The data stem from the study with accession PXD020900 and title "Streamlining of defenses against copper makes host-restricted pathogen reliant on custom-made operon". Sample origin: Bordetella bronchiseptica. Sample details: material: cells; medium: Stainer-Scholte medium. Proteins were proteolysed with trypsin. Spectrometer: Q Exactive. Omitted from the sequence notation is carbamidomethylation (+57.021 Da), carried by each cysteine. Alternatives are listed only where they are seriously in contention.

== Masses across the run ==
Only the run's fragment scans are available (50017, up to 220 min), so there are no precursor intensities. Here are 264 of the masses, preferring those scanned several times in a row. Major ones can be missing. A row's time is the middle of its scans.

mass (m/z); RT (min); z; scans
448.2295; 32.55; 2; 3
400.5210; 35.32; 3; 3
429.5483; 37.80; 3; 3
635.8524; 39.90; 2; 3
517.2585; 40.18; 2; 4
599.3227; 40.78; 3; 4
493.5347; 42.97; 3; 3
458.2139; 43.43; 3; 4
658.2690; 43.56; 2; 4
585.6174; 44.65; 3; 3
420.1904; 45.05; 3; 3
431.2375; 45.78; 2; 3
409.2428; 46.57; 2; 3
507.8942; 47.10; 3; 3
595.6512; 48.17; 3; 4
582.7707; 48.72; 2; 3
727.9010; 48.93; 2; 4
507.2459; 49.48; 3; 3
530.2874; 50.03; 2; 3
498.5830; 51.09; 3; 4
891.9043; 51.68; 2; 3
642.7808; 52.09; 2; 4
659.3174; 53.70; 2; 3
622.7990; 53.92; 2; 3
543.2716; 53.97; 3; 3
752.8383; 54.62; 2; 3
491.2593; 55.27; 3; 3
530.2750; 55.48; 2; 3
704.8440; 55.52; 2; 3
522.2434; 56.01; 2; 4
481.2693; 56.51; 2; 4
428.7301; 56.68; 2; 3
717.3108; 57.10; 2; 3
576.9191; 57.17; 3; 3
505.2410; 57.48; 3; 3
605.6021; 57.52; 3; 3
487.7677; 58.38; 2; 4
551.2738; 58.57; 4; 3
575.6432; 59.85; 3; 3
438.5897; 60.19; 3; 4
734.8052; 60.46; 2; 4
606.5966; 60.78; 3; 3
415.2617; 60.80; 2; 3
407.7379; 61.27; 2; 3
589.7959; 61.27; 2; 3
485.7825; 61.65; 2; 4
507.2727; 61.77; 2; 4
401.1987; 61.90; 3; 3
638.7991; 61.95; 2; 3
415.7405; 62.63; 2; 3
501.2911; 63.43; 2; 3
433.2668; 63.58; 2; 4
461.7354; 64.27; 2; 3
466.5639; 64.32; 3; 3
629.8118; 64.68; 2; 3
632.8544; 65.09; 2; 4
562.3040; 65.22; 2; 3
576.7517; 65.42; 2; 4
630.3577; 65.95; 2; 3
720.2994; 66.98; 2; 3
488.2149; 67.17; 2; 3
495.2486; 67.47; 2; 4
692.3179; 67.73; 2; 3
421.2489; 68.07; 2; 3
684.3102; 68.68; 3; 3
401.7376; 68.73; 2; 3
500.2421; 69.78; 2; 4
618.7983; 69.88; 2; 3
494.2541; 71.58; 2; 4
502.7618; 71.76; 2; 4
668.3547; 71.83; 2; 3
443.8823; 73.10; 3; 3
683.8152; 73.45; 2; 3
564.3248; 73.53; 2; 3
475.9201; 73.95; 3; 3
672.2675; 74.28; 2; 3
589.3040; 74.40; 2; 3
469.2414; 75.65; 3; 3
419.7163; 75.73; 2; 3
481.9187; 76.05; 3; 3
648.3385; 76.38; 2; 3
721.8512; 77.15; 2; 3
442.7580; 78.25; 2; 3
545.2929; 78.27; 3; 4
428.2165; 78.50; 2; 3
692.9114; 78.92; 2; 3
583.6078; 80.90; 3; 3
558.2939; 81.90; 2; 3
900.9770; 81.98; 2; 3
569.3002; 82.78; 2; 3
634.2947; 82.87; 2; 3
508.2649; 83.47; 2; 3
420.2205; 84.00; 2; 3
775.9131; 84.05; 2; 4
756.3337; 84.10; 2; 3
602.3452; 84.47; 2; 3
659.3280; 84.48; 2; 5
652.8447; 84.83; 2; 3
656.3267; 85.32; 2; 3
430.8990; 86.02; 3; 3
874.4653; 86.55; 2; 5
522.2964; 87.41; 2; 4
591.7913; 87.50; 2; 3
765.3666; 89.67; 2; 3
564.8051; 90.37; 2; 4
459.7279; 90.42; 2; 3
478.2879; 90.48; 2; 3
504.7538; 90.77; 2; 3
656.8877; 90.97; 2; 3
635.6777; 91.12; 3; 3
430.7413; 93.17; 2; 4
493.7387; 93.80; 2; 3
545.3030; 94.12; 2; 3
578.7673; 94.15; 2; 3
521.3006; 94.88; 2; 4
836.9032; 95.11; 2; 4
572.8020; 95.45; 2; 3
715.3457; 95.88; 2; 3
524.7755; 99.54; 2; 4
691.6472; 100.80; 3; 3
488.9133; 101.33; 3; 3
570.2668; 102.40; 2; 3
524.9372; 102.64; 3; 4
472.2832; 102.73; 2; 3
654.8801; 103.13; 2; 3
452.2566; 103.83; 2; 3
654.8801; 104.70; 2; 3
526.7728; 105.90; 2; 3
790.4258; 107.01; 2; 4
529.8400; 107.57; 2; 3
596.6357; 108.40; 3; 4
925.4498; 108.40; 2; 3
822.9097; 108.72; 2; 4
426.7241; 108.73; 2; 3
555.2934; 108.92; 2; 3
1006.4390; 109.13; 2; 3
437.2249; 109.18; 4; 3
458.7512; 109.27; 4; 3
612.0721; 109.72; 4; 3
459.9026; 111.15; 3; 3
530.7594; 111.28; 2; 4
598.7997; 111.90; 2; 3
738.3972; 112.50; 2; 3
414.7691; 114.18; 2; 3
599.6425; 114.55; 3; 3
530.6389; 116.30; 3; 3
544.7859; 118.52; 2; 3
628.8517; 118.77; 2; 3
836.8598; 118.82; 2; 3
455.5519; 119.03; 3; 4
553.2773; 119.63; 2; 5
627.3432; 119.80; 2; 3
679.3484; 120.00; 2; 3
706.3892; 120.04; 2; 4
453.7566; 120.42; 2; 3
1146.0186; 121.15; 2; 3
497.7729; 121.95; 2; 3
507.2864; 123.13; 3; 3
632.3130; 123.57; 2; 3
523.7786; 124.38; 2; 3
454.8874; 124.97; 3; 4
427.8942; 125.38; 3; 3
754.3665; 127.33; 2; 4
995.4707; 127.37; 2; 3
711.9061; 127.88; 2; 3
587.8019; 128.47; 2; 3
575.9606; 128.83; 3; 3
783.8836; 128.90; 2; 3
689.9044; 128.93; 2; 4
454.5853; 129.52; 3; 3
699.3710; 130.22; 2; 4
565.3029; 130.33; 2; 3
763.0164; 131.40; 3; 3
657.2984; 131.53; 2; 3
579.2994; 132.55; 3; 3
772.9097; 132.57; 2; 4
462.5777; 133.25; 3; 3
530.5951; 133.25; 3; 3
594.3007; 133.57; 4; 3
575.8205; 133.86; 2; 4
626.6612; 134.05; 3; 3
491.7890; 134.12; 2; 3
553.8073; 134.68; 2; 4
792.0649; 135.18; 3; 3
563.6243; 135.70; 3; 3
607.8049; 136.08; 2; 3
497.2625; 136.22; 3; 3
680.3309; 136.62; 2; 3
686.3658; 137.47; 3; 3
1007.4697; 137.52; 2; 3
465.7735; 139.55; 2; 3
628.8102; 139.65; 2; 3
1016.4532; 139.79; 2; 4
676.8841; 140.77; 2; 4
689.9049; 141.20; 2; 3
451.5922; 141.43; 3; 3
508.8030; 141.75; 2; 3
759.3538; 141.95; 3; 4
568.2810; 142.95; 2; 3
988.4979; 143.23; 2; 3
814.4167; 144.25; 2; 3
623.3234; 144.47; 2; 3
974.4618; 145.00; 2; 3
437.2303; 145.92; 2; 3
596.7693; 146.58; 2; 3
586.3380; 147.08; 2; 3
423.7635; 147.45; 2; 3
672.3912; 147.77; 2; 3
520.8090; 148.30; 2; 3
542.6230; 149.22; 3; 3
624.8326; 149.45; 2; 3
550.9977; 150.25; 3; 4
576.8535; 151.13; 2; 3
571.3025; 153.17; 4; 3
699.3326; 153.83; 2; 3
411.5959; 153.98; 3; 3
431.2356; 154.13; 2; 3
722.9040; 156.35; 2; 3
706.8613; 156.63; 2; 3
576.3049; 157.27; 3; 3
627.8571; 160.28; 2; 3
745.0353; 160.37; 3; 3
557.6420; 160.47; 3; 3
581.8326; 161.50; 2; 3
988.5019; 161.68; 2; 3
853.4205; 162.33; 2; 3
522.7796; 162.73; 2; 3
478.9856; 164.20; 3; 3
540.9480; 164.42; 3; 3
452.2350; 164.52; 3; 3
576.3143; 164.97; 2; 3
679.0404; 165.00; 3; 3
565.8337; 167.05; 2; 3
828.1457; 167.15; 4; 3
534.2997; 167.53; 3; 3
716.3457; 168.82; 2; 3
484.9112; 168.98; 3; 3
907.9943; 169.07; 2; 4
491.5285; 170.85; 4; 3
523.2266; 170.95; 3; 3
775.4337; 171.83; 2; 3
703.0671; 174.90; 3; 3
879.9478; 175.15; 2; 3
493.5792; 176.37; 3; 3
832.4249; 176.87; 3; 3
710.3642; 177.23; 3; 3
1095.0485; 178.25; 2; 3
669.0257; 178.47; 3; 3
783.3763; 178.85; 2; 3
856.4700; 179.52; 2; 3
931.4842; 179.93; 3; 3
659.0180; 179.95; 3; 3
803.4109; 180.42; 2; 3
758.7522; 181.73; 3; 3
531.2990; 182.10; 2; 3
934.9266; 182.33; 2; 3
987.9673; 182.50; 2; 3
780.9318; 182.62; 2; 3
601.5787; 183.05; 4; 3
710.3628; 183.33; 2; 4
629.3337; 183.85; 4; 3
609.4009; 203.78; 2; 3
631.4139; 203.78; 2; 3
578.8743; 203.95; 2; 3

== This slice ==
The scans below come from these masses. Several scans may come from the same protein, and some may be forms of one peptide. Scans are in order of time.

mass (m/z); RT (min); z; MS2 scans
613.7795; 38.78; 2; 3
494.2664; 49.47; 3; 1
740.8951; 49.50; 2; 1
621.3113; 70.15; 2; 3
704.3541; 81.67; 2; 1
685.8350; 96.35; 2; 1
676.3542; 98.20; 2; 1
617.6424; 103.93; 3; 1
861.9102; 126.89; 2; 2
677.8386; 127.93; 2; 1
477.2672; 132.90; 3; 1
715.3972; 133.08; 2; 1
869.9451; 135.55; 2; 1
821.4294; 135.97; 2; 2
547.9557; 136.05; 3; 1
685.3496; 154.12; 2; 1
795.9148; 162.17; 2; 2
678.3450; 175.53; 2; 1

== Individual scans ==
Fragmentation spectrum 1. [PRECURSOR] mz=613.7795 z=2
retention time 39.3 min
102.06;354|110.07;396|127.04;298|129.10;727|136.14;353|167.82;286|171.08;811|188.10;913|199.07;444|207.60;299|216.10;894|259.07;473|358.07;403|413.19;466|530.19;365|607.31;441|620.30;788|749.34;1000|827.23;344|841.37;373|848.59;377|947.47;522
Peptide: NTSSTELM[+15.9949]AEK [0.55]
Fragment annotation: 102.06 is immonium E; 129.10 is y1-H2O+; 188.10 is a2+; 199.07 is b2-NH3+; 216.10 is b2+; 607.31 is y5+; 947.47 is y9-CH4SO+

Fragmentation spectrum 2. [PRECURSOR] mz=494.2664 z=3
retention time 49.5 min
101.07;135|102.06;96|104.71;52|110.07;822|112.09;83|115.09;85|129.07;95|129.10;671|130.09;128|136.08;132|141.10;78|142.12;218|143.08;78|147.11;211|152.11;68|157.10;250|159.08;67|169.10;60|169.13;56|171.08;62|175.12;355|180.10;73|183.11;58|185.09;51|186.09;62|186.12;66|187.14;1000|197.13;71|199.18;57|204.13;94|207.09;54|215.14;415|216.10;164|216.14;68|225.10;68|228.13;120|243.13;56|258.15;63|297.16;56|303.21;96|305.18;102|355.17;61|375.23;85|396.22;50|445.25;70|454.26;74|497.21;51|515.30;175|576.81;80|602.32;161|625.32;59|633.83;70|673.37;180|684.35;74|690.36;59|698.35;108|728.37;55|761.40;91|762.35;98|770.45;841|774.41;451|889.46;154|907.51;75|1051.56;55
Peptide: ITNTGSHPAQVISR [0.99]
Fragment annotation: 101.07 is immonium Q; 110.07 is immonium H; 112.09 is immonium R-NH3; 141.10 is internal-PA-CO; 159.08 is internal-TG; 169.10 is internal-PA; 175.12 is y1+; 187.14 is a2+; 197.13 is b2-H2O+; 207.09 is internal-SH-H2O; 215.14 is b2+; 216.10 is internal-TN; 225.10 is internal-SH; 228.13 is internal-QV; 297.16 is internal-PAQ; 375.23 is y3+; 396.22 is internal-PAQV; 445.25 is y8-H2O++; 454.26 is y8++; 576.81 is y11++; 625.32 is y12-NH3++; 633.83 is y12++; 684.35 is y13++; 770.45 is y7+; 907.51 is y8+; 1051.56 is y10+

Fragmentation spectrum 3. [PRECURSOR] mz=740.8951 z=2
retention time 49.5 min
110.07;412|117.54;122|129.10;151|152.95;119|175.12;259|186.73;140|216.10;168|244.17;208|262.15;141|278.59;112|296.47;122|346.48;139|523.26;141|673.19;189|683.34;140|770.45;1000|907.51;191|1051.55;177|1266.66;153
The same neutral mass as scan 2, in a different charge state and at about the same time. The peaks in common include that scan's y1+, y7+, y8+ and y10+.
Peptide: ITNTGSHPAQVISR [0.90]
Fragment annotation: 110.07 is immonium H; 175.12 is y1+; 216.10 is internal-TN; 262.15 is y2+; 770.45 is y7+; 907.51 is y8+; 1051.55 is y10+; 1266.66 is y12+

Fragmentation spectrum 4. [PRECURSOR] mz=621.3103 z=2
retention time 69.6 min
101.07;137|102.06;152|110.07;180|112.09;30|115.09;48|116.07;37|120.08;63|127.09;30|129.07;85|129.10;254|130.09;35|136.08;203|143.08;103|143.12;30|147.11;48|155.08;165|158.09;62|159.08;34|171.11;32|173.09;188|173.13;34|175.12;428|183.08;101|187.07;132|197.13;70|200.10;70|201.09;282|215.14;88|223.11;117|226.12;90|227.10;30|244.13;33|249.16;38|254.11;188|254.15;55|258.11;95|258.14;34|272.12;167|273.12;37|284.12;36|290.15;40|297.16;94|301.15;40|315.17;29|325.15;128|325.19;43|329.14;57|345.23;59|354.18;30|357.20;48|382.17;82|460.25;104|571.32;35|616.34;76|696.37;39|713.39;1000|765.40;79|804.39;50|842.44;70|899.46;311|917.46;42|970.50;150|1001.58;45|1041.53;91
Peptide: EAAAGEPGVAVDR [0.99]
Fragment annotation: 101.07 is internal-AG-CO; 102.06 is a1+; 112.09 is immonium R-NH3; 115.09 is internal-AA-CO; 127.09 is internal-PG-CO; 129.07 is internal-AG; 143.08 is internal-AA; 143.12 is internal-VA-CO; 155.08 is internal-PG; 158.09 is y1-NH3+; 159.08 is internal-GE-CO; 171.11 is internal-VA; 173.09 is a2+; 175.12 is y1+; 183.08 is b2-H2O+; 187.07 is internal-GE; 200.10 is internal-AAG; 201.09 is b2+; 227.10 is internal-EP; 244.13 is a3+; 254.11 is b3-H2O+; 254.15 is internal-PGV; 258.11 is internal-AGE; 272.12 is b3+; 273.12 is y2-NH3+; 284.12 is internal-GEP; 290.15 is y2+; 325.15 is b4-H2O+; 325.19 is internal-PGVA; 329.14 is internal-AAGE; 357.20 is y7++; 382.17 is b5-H2O+; 460.25 is y4+; 616.34 is y6+; 696.37 is y7-NH3+; 713.39 is y7+; 842.44 is y8+; 899.46 is y9+; 970.50 is y10+; 1041.53 is y11+

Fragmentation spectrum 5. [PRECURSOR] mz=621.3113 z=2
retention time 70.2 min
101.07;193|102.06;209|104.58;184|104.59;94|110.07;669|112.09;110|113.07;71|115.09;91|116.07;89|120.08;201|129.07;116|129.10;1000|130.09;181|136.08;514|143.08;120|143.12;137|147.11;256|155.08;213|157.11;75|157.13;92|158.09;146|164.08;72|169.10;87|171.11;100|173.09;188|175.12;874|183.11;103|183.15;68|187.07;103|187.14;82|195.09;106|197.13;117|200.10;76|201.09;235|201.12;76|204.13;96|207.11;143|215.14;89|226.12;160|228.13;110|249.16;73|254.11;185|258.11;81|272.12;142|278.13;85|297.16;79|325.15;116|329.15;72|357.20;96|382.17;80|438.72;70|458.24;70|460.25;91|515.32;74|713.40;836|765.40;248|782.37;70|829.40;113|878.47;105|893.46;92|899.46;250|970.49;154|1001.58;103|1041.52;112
The same precursor as scan 4. The peaks in common include that scan's b3+, y1+, y4+, y7+, y7++, y9+, y10+ and y11+.
Peptide: EAAAGEPGVAVDR [0.99]
Fragment annotation: 102.06 is a1+; 112.09 is immonium R-NH3; 157.11 is y1-H2O+; 158.09 is y1-NH3+; 173.09 is a2+; 175.12 is y1+; 200.10 is internal-AAG; 201.09 is b2+; 228.13 is internal-GVA; 254.11 is b3-H2O+; 258.11 is internal-AGE; 272.12 is b3+; 325.15 is b4-H2O+; 329.15 is internal-AAGE; 357.20 is y7++; 382.17 is b5-H2O+; 460.25 is y4+; 713.40 is y7+; 782.37 is b9+; 899.46 is y9+; 970.49 is y10+; 1041.52 is y11+

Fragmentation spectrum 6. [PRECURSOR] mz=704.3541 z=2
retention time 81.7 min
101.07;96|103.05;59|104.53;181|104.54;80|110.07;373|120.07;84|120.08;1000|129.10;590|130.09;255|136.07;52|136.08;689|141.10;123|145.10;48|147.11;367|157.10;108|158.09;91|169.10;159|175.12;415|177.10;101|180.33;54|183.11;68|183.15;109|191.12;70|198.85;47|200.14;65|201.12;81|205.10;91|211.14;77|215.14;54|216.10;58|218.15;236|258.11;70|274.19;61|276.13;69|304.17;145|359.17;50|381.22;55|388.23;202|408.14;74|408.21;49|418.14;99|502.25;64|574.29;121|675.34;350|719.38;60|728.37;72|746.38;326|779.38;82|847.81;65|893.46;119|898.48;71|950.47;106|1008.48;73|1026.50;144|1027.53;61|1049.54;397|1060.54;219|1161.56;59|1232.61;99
Peptide: [+42.0106]-TRIDFAFGAPDR [0.45]; or RTNLYAYGSYAK with an M+1 precursor [0.25]
More than one sequence is compatible with the scan.
Fragment annotation (first sequence): 120.08 is immonium F; 158.09 is y1-NH3+; 175.12 is y1+; 276.13 is internal-AFG; 502.25 is b9-H2O++; 675.34 is b5+; 728.37 is b6-H2O+; 746.38 is b6+; 893.46 is b7+; 950.47 is b8+

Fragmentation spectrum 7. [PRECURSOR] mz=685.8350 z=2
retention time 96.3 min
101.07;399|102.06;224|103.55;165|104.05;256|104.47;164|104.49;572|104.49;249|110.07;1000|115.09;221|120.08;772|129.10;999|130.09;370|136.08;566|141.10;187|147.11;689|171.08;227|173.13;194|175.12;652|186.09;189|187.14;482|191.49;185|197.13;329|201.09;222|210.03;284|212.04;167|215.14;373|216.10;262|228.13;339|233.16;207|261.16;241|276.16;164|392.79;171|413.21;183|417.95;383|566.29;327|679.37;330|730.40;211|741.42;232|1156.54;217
Peptide: ITNSEM[+15.9949]ISNFAK [0.90]
Fragment annotation: 102.06 is immonium E; 104.05 is immonium M; 120.08 is immonium F; 129.10 is y1-H2O+; 130.09 is y1-NH3+; 147.11 is y1+; 187.14 is a2+; 197.13 is b2-H2O+; 215.14 is b2+; 566.29 is y5+; 679.37 is y6+; 1156.54 is y10+

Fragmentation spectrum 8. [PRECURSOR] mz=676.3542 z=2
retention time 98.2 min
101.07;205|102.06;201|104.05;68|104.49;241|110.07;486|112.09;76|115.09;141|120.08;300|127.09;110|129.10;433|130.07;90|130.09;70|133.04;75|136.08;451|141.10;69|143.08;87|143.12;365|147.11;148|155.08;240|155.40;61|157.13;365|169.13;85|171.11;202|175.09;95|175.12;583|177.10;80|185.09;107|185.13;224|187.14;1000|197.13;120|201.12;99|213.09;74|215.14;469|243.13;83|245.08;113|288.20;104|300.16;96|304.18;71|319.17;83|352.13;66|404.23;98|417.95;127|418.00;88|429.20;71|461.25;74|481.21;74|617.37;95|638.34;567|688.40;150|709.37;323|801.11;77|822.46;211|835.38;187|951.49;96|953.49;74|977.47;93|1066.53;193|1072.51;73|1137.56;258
Peptide: TLADELAPHAGTR [0.99]
Fragment annotation: 102.06 is immonium E; 110.07 is immonium H; 112.09 is immonium R-NH3; 157.13 is internal-LA-CO; 175.12 is y1+; 185.13 is internal-LA; 187.14 is a2+; 197.13 is b2-H2O+; 215.14 is b2+; 243.13 is internal-EL; 245.08 is internal-DE; 300.16 is internal-LAD; 404.23 is y4+; 429.20 is internal-LADE; 638.34 is y6+; 709.37 is y7+; 822.46 is y8+; 951.49 is y9+; 1066.53 is y10+; 1137.56 is y11+

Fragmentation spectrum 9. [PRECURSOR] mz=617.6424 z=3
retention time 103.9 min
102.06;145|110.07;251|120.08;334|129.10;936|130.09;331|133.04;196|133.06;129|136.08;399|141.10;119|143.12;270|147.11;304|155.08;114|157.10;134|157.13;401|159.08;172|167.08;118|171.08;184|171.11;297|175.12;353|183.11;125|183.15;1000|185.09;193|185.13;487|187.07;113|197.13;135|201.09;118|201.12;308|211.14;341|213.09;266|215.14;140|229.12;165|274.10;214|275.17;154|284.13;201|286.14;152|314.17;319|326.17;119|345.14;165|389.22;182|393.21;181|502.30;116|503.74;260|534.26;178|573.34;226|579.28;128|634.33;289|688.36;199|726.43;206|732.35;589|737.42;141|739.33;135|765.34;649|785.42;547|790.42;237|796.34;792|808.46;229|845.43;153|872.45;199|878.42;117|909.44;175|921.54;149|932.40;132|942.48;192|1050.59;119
Peptide: KYSEAADITSPDALNGAK [0.99]
Fragment annotation: 102.06 is immonium E; 129.10 is y1-H2O+; 130.09 is y1-NH3+; 136.08 is immonium Y; 147.11 is y1+; 201.12 is y2-NH3+; 275.17 is y3+; 284.13 is internal-PDA; 286.14 is internal-TSP; 389.22 is y4+; 393.21 is y8++; 502.30 is y5+; 573.34 is y6+; 579.28 is b5+; 688.36 is y7+; 765.34 is b7+; 785.42 is y8+; 872.45 is y9+; 878.42 is b8+
Probable co-eluting peptide: LAEIAGEYLKK (2+, m/z 617.86): 185.13 is b2+; 314.17 is b3+; 737.42 is y6+; 808.46 is y7+; 921.54 is y8+; 1050.59 is y9+

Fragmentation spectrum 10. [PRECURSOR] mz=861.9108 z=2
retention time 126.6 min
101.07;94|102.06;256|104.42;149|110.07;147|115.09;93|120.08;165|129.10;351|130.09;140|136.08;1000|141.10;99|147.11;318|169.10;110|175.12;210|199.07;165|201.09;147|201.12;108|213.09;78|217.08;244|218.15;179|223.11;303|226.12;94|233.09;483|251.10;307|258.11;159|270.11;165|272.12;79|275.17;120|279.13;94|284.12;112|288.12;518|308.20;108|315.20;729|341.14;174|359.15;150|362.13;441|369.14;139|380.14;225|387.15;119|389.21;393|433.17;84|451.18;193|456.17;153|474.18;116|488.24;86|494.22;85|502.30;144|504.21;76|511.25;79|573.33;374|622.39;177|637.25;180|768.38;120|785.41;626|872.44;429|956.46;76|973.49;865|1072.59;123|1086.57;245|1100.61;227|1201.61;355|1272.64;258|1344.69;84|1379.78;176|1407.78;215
Compared with scan 9, the neutral mass is about 128.10 Da lighter. The peaks in common include that scan's y1+, y3+, y4+, y5+, y6+, y8+ and y9+. Shifted by that mass: scan 9's b5+ to 451.18 (b4+ here), b7+ to 637.25 (b6+ here).
Peptide: YSEAADITSPDALNGAK [0.99]
Fragment annotation: 102.06 is immonium E; 129.10 is y1-H2O+; 130.09 is y1-NH3+; 136.08 is immonium Y; 147.11 is y1+; 199.07 is internal-SE-H2O; 201.09 is internal-EA; 201.12 is y2-NH3+; 213.09 is internal-PD; 217.08 is internal-SE; 218.15 is y2+; 223.11 is a2+; 233.09 is b2-H2O+; 251.10 is b2+; 258.11 is internal-AAD; 270.11 is internal-SEA-H2O; 272.12 is internal-EAA; 275.17 is y3+; 284.12 is internal-PDA; 288.12 is internal-SEA; 359.15 is internal-SEAA; 362.13 is b3-H2O+; 380.14 is b3+; 387.15 is internal-EAAD; 389.21 is y4+; 433.17 is b4-H2O+; 451.18 is b4+; 502.30 is y5+; 504.21 is b5-H2O+; 511.25 is internal-PDALN; 573.33 is y6+; 637.25 is b6+; 768.38 is y8-NH3+; 785.41 is y8+; 872.44 is y9+; 956.46 is y10-NH3+; 973.49 is y10+; 1086.57 is y11+; 1201.61 is y12+; 1272.64 is y13+

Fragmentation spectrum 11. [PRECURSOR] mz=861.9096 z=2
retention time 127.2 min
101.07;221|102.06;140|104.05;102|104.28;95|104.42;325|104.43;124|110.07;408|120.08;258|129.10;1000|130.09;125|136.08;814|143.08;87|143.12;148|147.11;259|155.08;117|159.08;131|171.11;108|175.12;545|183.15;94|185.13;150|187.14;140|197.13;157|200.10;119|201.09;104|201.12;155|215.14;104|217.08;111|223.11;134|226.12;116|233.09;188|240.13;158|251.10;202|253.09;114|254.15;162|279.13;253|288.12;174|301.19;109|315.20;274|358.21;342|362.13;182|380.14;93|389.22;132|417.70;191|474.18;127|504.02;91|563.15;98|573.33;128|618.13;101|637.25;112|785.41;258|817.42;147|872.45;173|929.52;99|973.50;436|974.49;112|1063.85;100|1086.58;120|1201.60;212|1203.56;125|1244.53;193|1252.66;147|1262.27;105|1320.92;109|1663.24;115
Same precursor as scan 10. Shared peaks include that scan's y1+, y4+, y6+, y8+, y9+, y10+, y11+ and y12+.
Peptide: YSEAADITSPDALNGAK [0.99]
Fragment annotation: 102.06 is immonium E; 129.10 is y1-H2O+; 130.09 is y1-NH3+; 136.08 is immonium Y; 147.11 is y1+; 201.12 is y2-NH3+; 223.11 is a2+; 233.09 is b2-H2O+; 251.10 is b2+; 288.12 is internal-SEA; 362.13 is b3-H2O+; 380.14 is b3+; 389.22 is y4+; 573.33 is y6+; 637.25 is b6+; 785.41 is y8+; 872.45 is y9+; 973.50 is y10+; 1086.58 is y11+; 1201.60 is y12+

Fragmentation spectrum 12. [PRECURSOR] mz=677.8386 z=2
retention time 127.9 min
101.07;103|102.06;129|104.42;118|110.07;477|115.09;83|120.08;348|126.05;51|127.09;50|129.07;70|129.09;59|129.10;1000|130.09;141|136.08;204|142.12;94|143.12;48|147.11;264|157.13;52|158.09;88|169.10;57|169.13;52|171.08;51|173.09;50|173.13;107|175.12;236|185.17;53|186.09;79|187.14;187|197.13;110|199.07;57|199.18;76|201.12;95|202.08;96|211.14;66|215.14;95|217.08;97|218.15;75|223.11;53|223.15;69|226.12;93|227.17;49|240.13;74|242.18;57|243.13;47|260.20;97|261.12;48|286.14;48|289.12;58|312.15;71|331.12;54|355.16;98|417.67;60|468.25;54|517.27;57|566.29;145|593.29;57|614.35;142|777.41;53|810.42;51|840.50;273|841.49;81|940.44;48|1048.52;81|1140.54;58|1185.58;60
Compared with scan 7, this peptide measures about 15.99 Da lighter. Recurring here: scan 7's b2+, y1+ and y5+. Moved by the same mass: that scan's y10+ to 1140.54.
Peptide: ITNSEMISNFAK [0.90]
Fragment annotation: 102.06 is immonium E; 120.08 is immonium F; 129.10 is y1-H2O+; 130.09 is y1-NH3+; 147.11 is y1+; 187.14 is a2+; 197.13 is b2-H2O+; 201.12 is y2-NH3+; 215.14 is b2+; 218.15 is y2+; 312.15 is b3-NH3+; 566.29 is y5+; 810.42 is y7+; 1140.54 is y10+

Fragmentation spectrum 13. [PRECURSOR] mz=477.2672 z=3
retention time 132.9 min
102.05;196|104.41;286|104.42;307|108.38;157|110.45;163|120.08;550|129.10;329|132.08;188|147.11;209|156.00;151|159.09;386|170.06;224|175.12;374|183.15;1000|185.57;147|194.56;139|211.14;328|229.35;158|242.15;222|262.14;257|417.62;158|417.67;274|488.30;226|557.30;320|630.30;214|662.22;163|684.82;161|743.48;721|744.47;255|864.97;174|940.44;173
Peptide: KSDGEIAIQLIDK [0.90]
Fragment annotation: 102.05 is immonium E; 129.10 is y1-H2O+; 147.11 is y1+; 262.14 is y2+; 488.30 is y4+; 630.30 is b6+

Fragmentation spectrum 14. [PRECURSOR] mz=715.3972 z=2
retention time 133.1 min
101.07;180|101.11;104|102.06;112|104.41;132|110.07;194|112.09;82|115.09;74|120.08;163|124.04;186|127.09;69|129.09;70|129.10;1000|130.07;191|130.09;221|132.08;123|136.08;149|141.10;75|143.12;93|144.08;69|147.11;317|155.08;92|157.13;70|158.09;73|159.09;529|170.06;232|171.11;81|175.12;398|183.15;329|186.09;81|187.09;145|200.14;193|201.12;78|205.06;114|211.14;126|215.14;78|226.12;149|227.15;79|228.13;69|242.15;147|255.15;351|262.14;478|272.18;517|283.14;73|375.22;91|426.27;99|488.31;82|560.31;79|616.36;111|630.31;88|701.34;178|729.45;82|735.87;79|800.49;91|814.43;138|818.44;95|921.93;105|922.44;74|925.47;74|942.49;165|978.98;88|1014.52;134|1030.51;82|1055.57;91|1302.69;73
The same neutral mass as scan 13, at another charge and at about the same time. The peaks in common include scan 13's b6+, y1+, y2+ and y4+.
Peptide: KSDGEIAIQLIDK [0.99]
Fragment annotation: 101.07 is immonium Q; 101.11 is a1+; 102.06 is immonium E; 129.10 is y1-H2O+; 130.09 is y1-NH3+; 147.11 is y1+; 262.14 is y2+; 375.22 is y3+; 426.27 is internal-IAIQ; 488.31 is y4+; 616.36 is y5+; 630.31 is b6+; 701.34 is b7+; 729.45 is y6+; 800.49 is y7+; 814.43 is b8+; 942.49 is b9+; 1055.57 is b10+

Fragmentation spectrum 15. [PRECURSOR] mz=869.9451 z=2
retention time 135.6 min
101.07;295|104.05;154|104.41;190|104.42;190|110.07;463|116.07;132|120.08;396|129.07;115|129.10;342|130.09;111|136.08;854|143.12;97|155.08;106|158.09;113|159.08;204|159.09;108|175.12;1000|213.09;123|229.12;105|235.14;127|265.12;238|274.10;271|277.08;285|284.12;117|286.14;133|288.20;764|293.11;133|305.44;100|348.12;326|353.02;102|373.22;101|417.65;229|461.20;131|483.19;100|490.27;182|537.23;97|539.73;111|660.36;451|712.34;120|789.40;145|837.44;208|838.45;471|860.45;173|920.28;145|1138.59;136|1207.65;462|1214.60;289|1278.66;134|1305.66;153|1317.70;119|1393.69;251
Peptide: M[+15.9949]EALAPIHAESGIDIR [0.99]
Fragment annotation: 104.05 is immonium M; 110.07 is immonium H; 158.09 is y1-NH3+; 175.12 is y1+; 213.09 is b2-CH4SO+; 274.10 is internal-ESG; 277.08 is b2+; 284.12 is b3-CH4SO+; 286.14 is internal-GID; 288.20 is y2+; 348.12 is b3+; 461.20 is b4+; 660.36 is y6+; 789.40 is y7+; 860.45 is y8+; 1207.65 is y11+; 1278.66 is y12+

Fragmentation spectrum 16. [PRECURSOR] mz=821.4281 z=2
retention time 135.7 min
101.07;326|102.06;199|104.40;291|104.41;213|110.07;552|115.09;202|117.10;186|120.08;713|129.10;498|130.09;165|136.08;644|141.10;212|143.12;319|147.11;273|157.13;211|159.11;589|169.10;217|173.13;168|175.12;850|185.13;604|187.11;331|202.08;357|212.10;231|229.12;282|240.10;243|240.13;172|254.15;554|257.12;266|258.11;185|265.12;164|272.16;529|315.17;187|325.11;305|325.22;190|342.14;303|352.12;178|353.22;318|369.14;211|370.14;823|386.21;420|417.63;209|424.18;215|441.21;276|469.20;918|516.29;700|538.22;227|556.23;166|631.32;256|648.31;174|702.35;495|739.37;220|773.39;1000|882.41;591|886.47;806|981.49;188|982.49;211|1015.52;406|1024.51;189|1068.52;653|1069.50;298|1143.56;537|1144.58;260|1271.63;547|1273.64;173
Peptide: IASVQQEIAADAQAAR [0.99]
Fragment annotation: 101.07 is immonium Q; 102.06 is immonium E; 157.13 is a2+; 175.12 is y1+; 185.13 is b2+; 254.15 is b3-H2O+; 258.11 is internal-AAD; 272.16 is b3+; 315.17 is internal-SVQ; 353.22 is b4-H2O+; 516.29 is y5+; 631.32 is y6+; 702.35 is y7+; 739.37 is b7-NH3+; 773.39 is y8+; 886.47 is y9+; 1015.52 is y10+; 1143.56 is y11+; 1271.63 is y12+

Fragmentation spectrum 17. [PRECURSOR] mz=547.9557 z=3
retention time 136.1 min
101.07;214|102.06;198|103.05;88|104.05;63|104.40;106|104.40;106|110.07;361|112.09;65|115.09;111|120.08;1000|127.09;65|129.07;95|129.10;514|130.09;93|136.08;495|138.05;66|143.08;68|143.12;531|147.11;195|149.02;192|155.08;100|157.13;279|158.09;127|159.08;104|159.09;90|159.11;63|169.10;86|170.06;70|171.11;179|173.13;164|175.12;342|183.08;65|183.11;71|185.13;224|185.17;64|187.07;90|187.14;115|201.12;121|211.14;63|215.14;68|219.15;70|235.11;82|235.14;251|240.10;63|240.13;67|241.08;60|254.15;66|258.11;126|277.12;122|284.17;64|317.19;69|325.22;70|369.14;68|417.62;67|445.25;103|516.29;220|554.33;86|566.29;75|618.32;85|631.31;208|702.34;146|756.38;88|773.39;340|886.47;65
Same neutral mass as scan 16, at another charge and at about the same time. The peaks in common include scan 16's b2+, y1+, y5+, y6+, y7+, y8+ and y9+.
Peptide: IASVQQEIAADAQAAR [0.99]
Fragment annotation: 101.07 is immonium Q; 102.06 is immonium E; 112.09 is immonium R-NH3; 157.13 is a2+; 158.09 is y1-NH3+; 175.12 is y1+; 185.13 is b2+; 254.15 is b3-H2O+; 258.11 is internal-AAD; 317.19 is y3+; 445.25 is y4+; 516.29 is y5+; 631.31 is y6+; 702.34 is y7+; 756.38 is b7+; 773.39 is y8+; 886.47 is y9+

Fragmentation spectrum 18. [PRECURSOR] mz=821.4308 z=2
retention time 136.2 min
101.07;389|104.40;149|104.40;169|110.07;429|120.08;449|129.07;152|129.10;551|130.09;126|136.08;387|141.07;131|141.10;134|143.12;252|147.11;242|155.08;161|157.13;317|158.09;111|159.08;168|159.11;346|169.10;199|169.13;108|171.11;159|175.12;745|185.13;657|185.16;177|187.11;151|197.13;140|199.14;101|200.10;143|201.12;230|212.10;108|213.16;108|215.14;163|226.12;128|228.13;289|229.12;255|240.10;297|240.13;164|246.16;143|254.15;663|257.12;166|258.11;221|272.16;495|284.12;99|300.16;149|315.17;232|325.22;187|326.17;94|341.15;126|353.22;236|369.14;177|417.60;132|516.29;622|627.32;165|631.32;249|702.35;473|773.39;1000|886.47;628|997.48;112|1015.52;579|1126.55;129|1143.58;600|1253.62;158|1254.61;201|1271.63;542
The same neutral mass as scan 17, in a different charge state and at about the same time. Shared peaks include that scan's b2+, y1+, y5+, y6+, y7+, y8+ and y9+.
Peptide: IASVQQEIAADAQAAR [0.99]
Fragment annotation: 101.07 is immonium Q; 141.07 is internal-AS-H2O; 157.13 is a2+; 158.09 is y1-NH3+; 159.08 is internal-AS; 159.11 is internal-SV-CO; 169.10 is internal-SV-H2O; 175.12 is y1+; 185.13 is b2+; 187.11 is internal-SV; 200.10 is internal-AQ; 228.13 is internal-VQ; 240.10 is internal-QE-H2O; 246.16 is y2+; 254.15 is b3-H2O+; 257.12 is internal-QQ; 258.11 is internal-QE; 272.16 is b3+; 315.17 is internal-SVQ; 353.22 is b4-H2O+; 516.29 is y5+; 631.32 is y6+; 702.35 is y7+; 773.39 is y8+; 886.47 is y9+; 1015.52 is y10+; 1126.55 is y11-NH3+; 1143.58 is y11+; 1253.62 is y12-H2O+; 1254.61 is y12-NH3+; 1271.63 is y12+

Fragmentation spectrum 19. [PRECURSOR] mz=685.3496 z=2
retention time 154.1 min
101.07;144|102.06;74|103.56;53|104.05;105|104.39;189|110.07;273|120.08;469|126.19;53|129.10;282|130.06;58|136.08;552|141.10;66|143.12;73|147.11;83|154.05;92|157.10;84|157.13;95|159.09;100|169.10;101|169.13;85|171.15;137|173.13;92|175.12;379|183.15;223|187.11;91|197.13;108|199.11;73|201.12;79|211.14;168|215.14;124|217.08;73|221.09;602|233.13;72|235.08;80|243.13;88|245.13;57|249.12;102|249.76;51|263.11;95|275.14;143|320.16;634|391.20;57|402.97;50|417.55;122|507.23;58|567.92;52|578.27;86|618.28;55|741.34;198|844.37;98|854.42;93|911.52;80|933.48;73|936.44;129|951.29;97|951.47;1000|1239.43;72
Peptide: YGVVPLYASGGMR [0.99]
Fragment annotation: 104.05 is immonium M; 129.10 is internal-GV-CO; 136.08 is immonium Y; 157.10 is internal-GV; 169.13 is internal-VP-CO; 175.12 is y1+; 183.15 is internal-PL-CO; 197.13 is internal-VP; 211.14 is internal-PL; 221.09 is b2+; 320.16 is b3+; 507.23 is y5+; 578.27 is y6+; 741.34 is y7+; 854.42 is y8+; 951.47 is y9+

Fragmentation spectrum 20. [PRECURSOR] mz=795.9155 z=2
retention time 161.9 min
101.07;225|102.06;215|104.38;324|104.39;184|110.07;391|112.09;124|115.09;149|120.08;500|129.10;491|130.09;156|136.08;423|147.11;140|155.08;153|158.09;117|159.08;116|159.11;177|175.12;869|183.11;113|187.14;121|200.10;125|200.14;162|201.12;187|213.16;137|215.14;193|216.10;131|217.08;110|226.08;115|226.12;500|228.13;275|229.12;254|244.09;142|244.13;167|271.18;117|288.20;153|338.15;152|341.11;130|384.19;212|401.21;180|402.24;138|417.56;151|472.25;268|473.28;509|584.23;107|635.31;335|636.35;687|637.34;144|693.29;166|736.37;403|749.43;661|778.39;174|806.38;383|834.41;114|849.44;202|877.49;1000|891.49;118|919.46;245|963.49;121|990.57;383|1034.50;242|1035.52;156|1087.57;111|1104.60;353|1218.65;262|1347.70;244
Peptide: GSVENNLQLYANLR [0.99]
Fragment annotation: 101.07 is immonium Q; 102.06 is immonium E; 112.09 is immonium R-NH3; 136.08 is immonium Y; 158.09 is y1-NH3+; 175.12 is y1+; 200.14 is internal-NL-CO; 201.12 is internal-VE-CO; 216.10 is internal-EN-CO; 226.08 is internal-EN-H2O; 226.12 is b3-H2O+; 228.13 is internal-NL; 229.12 is internal-VE; 244.09 is internal-EN; 244.13 is b3+; 271.18 is y2-NH3+; 288.20 is y2+; 402.24 is y3+; 473.28 is y4+; 584.23 is b6-NH3+; 636.35 is y5+; 749.43 is y6+; 877.49 is y7+; 990.57 is y8+; 1087.57 is y9-NH3+; 1104.60 is y9+; 1218.65 is y10+; 1347.70 is y11+

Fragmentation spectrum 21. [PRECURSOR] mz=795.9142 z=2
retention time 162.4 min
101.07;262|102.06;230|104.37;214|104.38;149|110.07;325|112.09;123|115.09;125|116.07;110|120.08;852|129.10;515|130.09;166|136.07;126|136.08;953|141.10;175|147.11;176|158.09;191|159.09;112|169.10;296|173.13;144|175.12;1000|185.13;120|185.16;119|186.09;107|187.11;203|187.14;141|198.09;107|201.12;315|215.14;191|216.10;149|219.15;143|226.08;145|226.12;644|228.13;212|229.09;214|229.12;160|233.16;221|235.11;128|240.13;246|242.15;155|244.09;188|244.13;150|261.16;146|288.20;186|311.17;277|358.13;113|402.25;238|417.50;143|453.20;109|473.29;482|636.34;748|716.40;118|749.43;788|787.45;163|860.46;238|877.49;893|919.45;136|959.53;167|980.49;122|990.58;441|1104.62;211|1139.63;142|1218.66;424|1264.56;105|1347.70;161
Same precursor as scan 20. Shared peaks include that scan's y4+, y5+, y6+, y7+, y8+, y9+, y10+ and y11+.
Peptide: GSVENNLQLYANLR [0.99]
Fragment annotation: 101.07 is immonium Q; 102.06 is immonium E; 112.09 is immonium R-NH3; 136.08 is immonium Y; 158.09 is y1-NH3+; 169.10 is internal-SV-H2O; 175.12 is y1+; 186.09 is internal-AN; 187.11 is internal-SV; 201.12 is internal-VE-CO; 216.10 is internal-EN-CO; 226.08 is internal-EN-H2O; 226.12 is b3-H2O+; 228.13 is internal-NL; 229.09 is internal-NN; 229.12 is internal-VE; 235.11 is internal-YA; 242.15 is internal-LQ; 244.09 is internal-EN; 244.13 is b3+; 288.20 is y2+; 358.13 is internal-ENN; 402.25 is y3+; 473.29 is y4+; 636.34 is y5+; 749.43 is y6+; 860.46 is y7-NH3+; 877.49 is y7+; 990.58 is y8+; 1104.62 is y9+; 1218.66 is y10+; 1347.70 is y11+

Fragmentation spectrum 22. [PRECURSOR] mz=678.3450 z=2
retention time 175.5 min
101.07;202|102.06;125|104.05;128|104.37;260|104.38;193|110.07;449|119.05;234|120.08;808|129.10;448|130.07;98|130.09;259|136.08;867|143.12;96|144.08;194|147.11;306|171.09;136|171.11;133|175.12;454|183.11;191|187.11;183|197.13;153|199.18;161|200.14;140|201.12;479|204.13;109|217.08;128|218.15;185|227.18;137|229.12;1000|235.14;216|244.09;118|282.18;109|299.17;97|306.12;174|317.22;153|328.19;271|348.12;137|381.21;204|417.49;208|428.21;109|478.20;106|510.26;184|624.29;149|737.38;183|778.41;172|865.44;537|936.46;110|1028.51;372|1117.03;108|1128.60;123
Peptide: IDVYGALNEYAK [0.99]
Fragment annotation: 102.06 is immonium E; 129.10 is y1-H2O+; 130.09 is y1-NH3+; 136.08 is immonium Y; 147.11 is y1+; 200.14 is y2-H2O+; 201.12 is a2+; 218.15 is y2+; 229.12 is b2+; 244.09 is internal-NE; 299.17 is internal-ALN; 328.19 is b3+; 381.21 is y3+; 428.21 is internal-ALNE; 510.26 is y4+; 737.38 is y6+; 865.44 is y8+; 1028.51 is y9+

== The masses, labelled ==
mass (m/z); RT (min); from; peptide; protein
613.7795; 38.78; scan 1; NTSSTELM[+15.9949]AEK (uncertain); Exported protein (A0A0H3LIK4), if the peptide is right
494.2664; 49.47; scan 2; ITNTGSHPAQVISR; apaG
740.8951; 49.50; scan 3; ITNTGSHPAQVISR; apaG
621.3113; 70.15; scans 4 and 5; EAAAGEPGVAVDR; ABC transporter, ATP-binding protein YheS (A0ABR4RCH1)
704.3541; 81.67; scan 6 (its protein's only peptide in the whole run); [+42.0106]-TRIDFAFGAPDR (only a guess); holC, if the peptide is right (rests on one peptide)
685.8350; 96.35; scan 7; ITNSEM[+15.9949]ISNFAK; Exported protein (A0A0H3LIK4)
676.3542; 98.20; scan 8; TLADELAPHAGTR; ABC transporter, ATP-binding protein YheS (A0ABR4RCH1)
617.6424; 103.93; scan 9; KYSEAADITSPDALNGAK; Exported protein (A0A0H3LIK4)
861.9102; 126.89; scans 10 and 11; YSEAADITSPDALNGAK; Exported protein (A0A0H3LIK4)
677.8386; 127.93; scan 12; ITNSEMISNFAK; Exported protein (A0A0H3LIK4)
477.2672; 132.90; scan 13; KSDGEIAIQLIDK; Exported protein (A0A0H3LIK4)
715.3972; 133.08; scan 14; KSDGEIAIQLIDK; Exported protein (A0A0H3LIK4)
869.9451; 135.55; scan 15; M[+15.9949]EALAPIHAESGIDIR; ABC transporter, ATP-binding protein YheS (A0ABR4RCH1)
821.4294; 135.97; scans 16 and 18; IASVQQEIAADAQAAR; ABC transporter, ATP-binding protein YheS (A0ABR4RCH1)
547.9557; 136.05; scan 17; IASVQQEIAADAQAAR; ABC transporter, ATP-binding protein YheS (A0ABR4RCH1)
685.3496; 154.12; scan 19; YGVVPLYASGGMR; Exported protein (A0A0H3LIK4)
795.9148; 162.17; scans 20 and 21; GSVENNLQLYANLR; Exported protein (A0A0H3LIK4)
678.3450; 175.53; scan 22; IDVYGALNEYAK; Exported protein (A0A0H3LIK4)

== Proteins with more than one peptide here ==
- Scans 4, 5, 8, 15, 16, 17 and 18: 4 peptides of ABC transporter, ATP-binding protein YheS (L490_1987, A0ABR4RCH1). These scans cover residues 66-81, 285-300, 357-369 and 532-544 of its 641 residues.
- Scans 7, 9, 10, 11, 12, 13, 14, 19, 20, 21 and 22: 7 peptides of Exported protein (BB0519, A0A0H3LIK4). These scans cover residues 81-93, 164-176, 183-200, 203-214, 346-359 and 368-379 of its 393 residues. Scan 1 may belong here too.